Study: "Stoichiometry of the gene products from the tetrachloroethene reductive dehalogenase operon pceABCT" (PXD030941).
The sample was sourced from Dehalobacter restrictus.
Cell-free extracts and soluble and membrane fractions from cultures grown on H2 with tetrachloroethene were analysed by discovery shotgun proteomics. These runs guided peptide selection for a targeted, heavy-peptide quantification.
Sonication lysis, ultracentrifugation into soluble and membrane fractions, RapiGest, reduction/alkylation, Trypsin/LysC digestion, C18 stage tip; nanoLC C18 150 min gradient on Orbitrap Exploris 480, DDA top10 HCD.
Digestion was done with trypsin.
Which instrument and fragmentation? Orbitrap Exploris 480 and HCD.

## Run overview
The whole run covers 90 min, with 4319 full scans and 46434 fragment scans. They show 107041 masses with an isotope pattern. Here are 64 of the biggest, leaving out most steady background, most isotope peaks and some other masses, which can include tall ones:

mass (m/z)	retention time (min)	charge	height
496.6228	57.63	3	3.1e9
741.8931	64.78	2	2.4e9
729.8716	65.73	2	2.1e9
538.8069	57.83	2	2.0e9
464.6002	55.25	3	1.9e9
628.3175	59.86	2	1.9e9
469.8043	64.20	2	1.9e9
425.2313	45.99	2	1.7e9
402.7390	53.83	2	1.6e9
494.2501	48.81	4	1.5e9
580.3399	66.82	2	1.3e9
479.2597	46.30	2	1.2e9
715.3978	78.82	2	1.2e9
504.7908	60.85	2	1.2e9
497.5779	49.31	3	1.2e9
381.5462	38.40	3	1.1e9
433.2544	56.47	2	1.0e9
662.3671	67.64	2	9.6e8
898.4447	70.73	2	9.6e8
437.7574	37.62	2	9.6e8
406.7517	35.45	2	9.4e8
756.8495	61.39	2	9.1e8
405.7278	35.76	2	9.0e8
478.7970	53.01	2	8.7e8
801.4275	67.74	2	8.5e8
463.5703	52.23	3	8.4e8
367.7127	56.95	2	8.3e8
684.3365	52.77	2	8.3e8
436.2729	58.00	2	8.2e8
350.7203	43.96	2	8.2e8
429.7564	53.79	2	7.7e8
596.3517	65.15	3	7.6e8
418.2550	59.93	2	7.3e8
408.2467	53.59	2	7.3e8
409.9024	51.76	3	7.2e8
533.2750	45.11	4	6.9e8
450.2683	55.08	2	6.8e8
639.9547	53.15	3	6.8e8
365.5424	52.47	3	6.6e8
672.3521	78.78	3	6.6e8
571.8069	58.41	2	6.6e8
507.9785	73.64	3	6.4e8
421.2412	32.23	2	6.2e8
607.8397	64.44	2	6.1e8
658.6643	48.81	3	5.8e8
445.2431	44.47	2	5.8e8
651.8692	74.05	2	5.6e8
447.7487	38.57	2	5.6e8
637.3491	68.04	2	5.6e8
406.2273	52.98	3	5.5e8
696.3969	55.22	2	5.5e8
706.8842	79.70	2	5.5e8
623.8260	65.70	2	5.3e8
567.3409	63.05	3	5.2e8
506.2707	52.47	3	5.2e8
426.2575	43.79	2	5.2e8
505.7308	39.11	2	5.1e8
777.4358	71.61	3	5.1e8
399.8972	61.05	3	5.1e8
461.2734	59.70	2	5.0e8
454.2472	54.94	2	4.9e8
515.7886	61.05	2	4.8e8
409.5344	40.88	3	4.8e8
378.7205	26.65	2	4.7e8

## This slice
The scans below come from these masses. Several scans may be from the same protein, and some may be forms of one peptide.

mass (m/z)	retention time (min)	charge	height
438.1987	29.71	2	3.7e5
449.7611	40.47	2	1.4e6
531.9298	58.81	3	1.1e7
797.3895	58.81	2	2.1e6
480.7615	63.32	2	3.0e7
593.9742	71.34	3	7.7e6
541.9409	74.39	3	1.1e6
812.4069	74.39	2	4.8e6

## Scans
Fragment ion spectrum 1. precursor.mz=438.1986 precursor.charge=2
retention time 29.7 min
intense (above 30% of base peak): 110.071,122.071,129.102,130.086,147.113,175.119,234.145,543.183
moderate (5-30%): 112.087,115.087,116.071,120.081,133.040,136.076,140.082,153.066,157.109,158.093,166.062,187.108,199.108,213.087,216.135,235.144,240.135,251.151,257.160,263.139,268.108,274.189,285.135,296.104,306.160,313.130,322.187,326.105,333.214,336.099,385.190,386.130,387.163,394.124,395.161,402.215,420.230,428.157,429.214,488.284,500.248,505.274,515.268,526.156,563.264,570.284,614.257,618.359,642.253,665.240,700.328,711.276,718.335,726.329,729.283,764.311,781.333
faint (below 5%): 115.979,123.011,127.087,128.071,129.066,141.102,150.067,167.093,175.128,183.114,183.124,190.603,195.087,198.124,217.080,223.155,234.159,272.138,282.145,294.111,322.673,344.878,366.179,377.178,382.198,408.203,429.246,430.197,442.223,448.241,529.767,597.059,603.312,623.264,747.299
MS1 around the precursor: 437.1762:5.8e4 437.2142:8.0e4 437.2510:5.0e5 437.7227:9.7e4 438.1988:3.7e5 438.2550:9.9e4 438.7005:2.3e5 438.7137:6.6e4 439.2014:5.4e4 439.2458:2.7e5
Peptide: unknown
A peptide near this m/z would explain some peaks: RDDLAER, charge 2, m/z 437.72; its peaks: y1 175.119, b2 272.138, b3 387.163, y4 488.284, b4 500.248, y5 603.312, b6 700.328, y6 718.335

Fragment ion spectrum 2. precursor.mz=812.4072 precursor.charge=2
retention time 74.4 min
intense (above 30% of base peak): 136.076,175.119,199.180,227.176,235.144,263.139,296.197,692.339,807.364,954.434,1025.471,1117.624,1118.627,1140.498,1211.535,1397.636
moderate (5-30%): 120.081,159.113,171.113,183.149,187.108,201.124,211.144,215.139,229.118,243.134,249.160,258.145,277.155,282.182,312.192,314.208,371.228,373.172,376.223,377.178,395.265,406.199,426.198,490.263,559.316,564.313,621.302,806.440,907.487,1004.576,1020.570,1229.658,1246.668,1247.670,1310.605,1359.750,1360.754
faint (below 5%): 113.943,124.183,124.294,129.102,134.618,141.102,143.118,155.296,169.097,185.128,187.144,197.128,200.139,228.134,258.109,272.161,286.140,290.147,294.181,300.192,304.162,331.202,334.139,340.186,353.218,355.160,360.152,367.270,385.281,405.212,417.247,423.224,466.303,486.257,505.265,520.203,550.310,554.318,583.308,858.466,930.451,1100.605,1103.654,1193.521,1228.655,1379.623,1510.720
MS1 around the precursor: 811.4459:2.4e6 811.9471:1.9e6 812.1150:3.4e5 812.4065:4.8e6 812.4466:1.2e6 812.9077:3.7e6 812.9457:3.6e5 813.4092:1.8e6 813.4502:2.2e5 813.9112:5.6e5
Peptide: IISVADAFDAMISDR (confidence 0.99)
Annotation:
* 120.081 = F immonium
* 143.118 = int(VA-CO)
* 159.113 = int(SV-CO)
* 169.097 = int(SV-H2O)
* 171.113 = int(VA)
* 175.119 = y1
* 187.108 = int(SV)
* 199.180 = a2
* 201.124 = int(IS)
* 227.176 = b2
* 258.109 = int(ADA)
* 258.145 = int(SVA)
* 282.182 = int(ISV-H2O)
* 286.140 = int(VAD)
* 290.147 = y2
* 296.197 = b3-H2O
* 300.192 = int(ISV)
* 314.208 = b3
* 334.139 = int(DAF)
* 360.152 = y3-NH3
* 371.228 = int(ISVA)
* 373.172 = int(SVAD)
* 377.178 = y3
* 395.265 = b4-H2O
* 466.303 = b5-H2O
* 490.263 = y4
* 621.302 = y5
* 692.339 = y6
* 807.364 = y7
* 954.434 = y8
* 1025.471 = y9
* 1140.498 = y10
* 1193.521 = y11-H2O
* 1211.535 = y11
* 1310.605 = y12
* 1379.623 = y13-H2O
* 1397.636 = y13
* 1510.720 = y14
Probably co-isolated: VYIEPLTLEFLER, charge 2, m/z 811.45; its peaks: b2 263.139, y2 304.162, b3 376.223, y3 417.247, b4 505.265, y4 564.313, y6 806.440, y7 907.487, y8 1020.570, y9 1117.624, y10 1246.668, y11 1359.750

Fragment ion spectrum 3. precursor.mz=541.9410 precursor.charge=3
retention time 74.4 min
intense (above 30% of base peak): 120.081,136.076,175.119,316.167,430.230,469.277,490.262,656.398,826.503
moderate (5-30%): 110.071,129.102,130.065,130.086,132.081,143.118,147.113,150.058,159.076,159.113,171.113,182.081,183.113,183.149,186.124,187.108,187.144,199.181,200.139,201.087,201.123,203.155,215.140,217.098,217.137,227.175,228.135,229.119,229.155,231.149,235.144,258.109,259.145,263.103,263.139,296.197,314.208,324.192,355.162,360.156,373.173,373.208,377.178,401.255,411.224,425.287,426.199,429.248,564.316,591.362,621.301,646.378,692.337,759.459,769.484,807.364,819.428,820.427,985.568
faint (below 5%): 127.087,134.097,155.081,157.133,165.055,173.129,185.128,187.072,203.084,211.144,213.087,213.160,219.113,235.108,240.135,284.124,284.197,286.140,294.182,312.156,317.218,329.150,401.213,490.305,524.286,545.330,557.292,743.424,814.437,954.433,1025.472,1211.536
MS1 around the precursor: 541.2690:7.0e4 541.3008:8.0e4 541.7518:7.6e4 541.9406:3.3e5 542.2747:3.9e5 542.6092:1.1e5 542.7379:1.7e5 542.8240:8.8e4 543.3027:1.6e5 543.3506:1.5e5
The same neutral mass as scan 2, in a different charge state and at about the same time. The peaks in common include that scan's y3, y4, y5, y6, y7, y8, y9 and y11.
Peptide: IISVADAFDAMISDR (confidence 0.99)
Annotation:
* 120.081 = F immonium
* 175.119 = y1
* 199.181 = a2
* 227.175 = b2
* 258.109 = int(ADA)
* 286.140 = int(VAD)
* 296.197 = b3-H2O
* 314.208 = b3
* 316.167 = int(AMI)
* 360.156 = y3-NH3
* 373.173 = int(SVAD)
* 377.178 = y3
* 490.262 = y4
* 621.301 = y5
* 692.337 = y6
* 807.364 = y7
* 954.433 = y8
* 1025.472 = y9
* 1211.536 = y11

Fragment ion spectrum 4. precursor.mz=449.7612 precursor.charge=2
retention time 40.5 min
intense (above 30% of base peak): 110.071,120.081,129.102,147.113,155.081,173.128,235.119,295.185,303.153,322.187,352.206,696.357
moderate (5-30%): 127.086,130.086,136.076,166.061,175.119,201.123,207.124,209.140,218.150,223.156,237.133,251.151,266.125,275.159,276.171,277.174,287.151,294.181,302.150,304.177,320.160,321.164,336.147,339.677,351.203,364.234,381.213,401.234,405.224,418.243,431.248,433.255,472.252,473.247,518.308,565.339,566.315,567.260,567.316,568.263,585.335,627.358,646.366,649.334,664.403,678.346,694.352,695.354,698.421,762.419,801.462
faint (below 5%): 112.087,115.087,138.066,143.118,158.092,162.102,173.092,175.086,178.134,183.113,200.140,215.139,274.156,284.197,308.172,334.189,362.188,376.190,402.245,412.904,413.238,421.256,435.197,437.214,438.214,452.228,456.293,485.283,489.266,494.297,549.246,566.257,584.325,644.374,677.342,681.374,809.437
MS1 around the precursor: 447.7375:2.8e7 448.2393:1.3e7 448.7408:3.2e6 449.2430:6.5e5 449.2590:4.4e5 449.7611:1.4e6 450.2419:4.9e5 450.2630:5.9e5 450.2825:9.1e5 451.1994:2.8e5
Peptide: unassigned

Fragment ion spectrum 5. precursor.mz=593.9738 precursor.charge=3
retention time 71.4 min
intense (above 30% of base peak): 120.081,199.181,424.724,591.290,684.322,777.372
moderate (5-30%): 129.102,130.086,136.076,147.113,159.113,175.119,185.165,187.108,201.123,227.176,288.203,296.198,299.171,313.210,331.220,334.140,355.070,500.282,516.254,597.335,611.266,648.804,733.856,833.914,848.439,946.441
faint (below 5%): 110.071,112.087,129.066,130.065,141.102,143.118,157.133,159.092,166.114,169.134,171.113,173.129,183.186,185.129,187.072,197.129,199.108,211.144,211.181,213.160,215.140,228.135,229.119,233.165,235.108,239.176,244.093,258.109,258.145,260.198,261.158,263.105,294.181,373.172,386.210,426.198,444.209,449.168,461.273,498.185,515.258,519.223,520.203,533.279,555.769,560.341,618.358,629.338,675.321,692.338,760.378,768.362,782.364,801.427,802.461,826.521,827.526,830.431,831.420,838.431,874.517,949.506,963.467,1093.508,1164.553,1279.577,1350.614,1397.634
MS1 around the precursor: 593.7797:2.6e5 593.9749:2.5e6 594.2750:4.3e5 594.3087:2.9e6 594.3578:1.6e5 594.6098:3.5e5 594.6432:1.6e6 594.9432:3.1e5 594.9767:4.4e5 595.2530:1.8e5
Relative to scan 3, this peptide measures about 156.10 Da heavier. Recurring here: that scan's b2 and y1. Shifted by that mass: scan 3's y3 to 533.279 (y4 here), y6 to 848.439 (y7 here), y7 to 963.467 (y8 here).
Peptide: IISVADAFDAMISDRR (confidence 0.99)
Annotation:
* 112.087 = R-NH3 immonium
* 120.081 = F immonium
* 143.118 = int(VA-CO)
* 159.113 = int(SV-CO)
* 166.114 = y2++
* 171.113 = int(VA)
* 173.129 = int(IS-CO)
* 175.119 = y1
* 187.072 = int(AD)
* 187.108 = int(SV)
* 199.181 = a2
* 201.123 = int(IS)
* 227.176 = b2
* 235.108 = int(FD-CO)
* 258.109 = int(ADA)
* 258.145 = int(SVA)
* 263.105 = int(FD)
* 296.198 = b3-H2O
* 313.210 = y2-H2O
* 331.220 = y2
* 334.140 = int(DAF)
* 373.172 = int(SVAD)
* 424.724 = y7++
* 449.168 = int(DAFD)
* 516.254 = y4-NH3
* 533.279 = y4
* 555.769 = y9++
* 591.290 = y10++
* 629.338 = y5-NH3
* 648.804 = y11++
* 675.321 = y12-H2O++
* 684.322 = y12++
* 733.856 = y13++
* 760.378 = y6-NH3
* 768.362 = y14-H2O++
* 777.372 = y14++
* 830.431 = y7-H2O
* 831.420 = y7-NH3
* 833.914 = y15++
* 848.439 = y7
* 946.441 = y8-NH3
* 963.467 = y8
* 1093.508 = y9-NH3
* 1164.553 = y10-NH3
* 1279.577 = y11-NH3
* 1350.614 = y12-NH3

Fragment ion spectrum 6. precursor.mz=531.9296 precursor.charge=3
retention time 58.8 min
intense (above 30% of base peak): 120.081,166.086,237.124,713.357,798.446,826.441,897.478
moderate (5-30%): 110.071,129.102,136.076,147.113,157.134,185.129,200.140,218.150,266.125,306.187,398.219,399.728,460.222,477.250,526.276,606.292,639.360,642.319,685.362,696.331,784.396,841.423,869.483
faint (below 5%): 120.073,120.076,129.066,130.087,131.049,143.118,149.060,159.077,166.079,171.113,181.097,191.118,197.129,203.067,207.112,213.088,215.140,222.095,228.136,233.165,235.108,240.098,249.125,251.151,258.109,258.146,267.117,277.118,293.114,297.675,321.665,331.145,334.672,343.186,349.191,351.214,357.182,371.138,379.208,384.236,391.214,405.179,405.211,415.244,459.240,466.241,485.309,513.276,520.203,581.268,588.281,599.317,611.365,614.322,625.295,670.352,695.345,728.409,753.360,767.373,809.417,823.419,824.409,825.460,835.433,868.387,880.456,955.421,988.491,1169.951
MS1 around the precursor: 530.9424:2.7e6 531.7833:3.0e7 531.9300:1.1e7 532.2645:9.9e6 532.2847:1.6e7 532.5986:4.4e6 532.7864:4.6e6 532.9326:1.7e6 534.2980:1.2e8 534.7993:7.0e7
Peptide: FIHQLSDFEQMAK (confidence 0.99)
Annotation:
* 110.071 = H immonium
* 120.081 = F immonium
* 129.102 = y1-H2O
* 130.087 = y1-NH3
* 147.113 = y1
* 200.140 = y2-H2O
* 218.150 = y2
* 233.165 = a2
* 331.145 = int(QMA)
* 349.191 = y3
* 379.208 = int(IHQ)
* 398.219 = b3
* 405.179 = int(FEQ)
* 459.240 = y4-H2O
* 460.222 = y4-NH3
* 466.241 = int(HQLS)
* 477.250 = y4
* 520.203 = int(DFEQ)
* 526.276 = b4
* 588.281 = y5-H2O
* 606.292 = y5
* 611.365 = a5
* 639.360 = b5
* 753.360 = y6
* 841.423 = b7
* 868.387 = y7
* 955.421 = y8
* 988.491 = b8

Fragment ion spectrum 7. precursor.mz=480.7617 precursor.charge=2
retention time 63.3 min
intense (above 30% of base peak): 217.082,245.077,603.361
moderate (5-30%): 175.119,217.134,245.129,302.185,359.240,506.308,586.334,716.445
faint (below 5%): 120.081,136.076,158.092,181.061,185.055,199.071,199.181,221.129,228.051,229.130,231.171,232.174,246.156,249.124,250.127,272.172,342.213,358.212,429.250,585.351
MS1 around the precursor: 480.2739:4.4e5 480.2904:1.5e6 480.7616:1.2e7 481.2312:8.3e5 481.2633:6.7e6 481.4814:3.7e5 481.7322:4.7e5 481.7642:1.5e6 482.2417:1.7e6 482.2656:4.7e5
Peptide: DEIPFLAR (confidence 0.99)
Annotation:
* 120.081 = F immonium
* 158.092 = y1-NH3
* 175.119 = y1
* 217.082 = a2
* 217.134 = int(PF-CO)
* 229.130 = y2-NH3
* 245.077 = b2
* 245.129 = int(PF)
* 246.156 = y2
* 302.185 = y5++
* 342.213 = y3-NH3
* 358.212 = int(IPF)
* 359.240 = y3
* 429.250 = int(PFLA)
* 506.308 = y4
* 586.334 = y5-NH3
* 603.361 = y5
* 716.445 = y6

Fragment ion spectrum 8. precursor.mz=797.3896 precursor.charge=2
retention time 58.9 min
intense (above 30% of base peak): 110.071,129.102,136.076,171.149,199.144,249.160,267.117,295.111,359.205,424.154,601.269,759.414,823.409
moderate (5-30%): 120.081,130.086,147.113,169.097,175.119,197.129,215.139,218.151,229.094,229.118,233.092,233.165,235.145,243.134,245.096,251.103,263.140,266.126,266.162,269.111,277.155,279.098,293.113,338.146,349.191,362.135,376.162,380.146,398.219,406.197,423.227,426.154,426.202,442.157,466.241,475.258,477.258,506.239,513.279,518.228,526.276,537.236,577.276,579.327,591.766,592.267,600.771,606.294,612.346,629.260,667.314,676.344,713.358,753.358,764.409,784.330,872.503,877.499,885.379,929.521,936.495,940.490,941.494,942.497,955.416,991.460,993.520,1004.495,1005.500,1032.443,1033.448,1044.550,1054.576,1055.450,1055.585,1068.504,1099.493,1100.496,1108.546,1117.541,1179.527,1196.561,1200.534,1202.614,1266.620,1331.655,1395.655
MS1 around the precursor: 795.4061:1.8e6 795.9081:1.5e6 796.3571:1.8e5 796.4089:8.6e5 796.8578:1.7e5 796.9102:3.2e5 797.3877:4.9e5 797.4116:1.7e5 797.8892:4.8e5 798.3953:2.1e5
The same neutral mass as scan 6, in a different charge state and at about the same time. The peaks in common include that scan's b3, b4, y1, y2, y3, y5, y6 and y8.
Peptide: FIHQLSDFEQMAK (confidence 0.99)
Annotation:
* 110.071 = H immonium
* 120.081 = F immonium
* 129.102 = y1-H2O
* 130.086 = y1-NH3
* 147.113 = y1
* 218.151 = y2
* 233.165 = a2
* 349.191 = y3
* 398.219 = b3
* 526.276 = b4
* 606.294 = y5
* 667.314 = y11++
* 753.358 = y6
* 823.409 = b7-H2O
* 955.416 = y8
* 1068.504 = y9
* 1100.496 = b9-NH3
* 1117.541 = b9
* 1179.527 = y10-NH3
* 1196.561 = y10

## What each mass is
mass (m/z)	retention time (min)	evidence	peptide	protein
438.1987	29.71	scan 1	unlabelled	-
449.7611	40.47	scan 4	unlabelled	-
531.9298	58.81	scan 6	FIHQLSDFEQMAK	Stage 0 sporulation protein A homolog (A0A857DLD9)
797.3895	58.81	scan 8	FIHQLSDFEQMAK	Stage 0 sporulation protein A homolog (A0A857DLD9)
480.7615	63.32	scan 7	DEIPFLAR	Stage 0 sporulation protein A homolog (A0A857DLD9)
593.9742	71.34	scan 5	IISVADAFDAMISDRR	Stage 0 sporulation protein A homolog (A0A857DLD9)
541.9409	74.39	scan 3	IISVADAFDAMISDR	Stage 0 sporulation protein A homolog (A0A857DLD9)
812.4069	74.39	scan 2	IISVADAFDAMISDR	Stage 0 sporulation protein A homolog (A0A857DLD9)

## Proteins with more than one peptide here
- Scans 2, 3, 5, 6, 7 and 8: 4 peptides of Stage 0 sporulation protein A homolog (GQ588_13725, A0A857DLD9). These scans cover residues 428-451 and 481-493 of its 500 residues.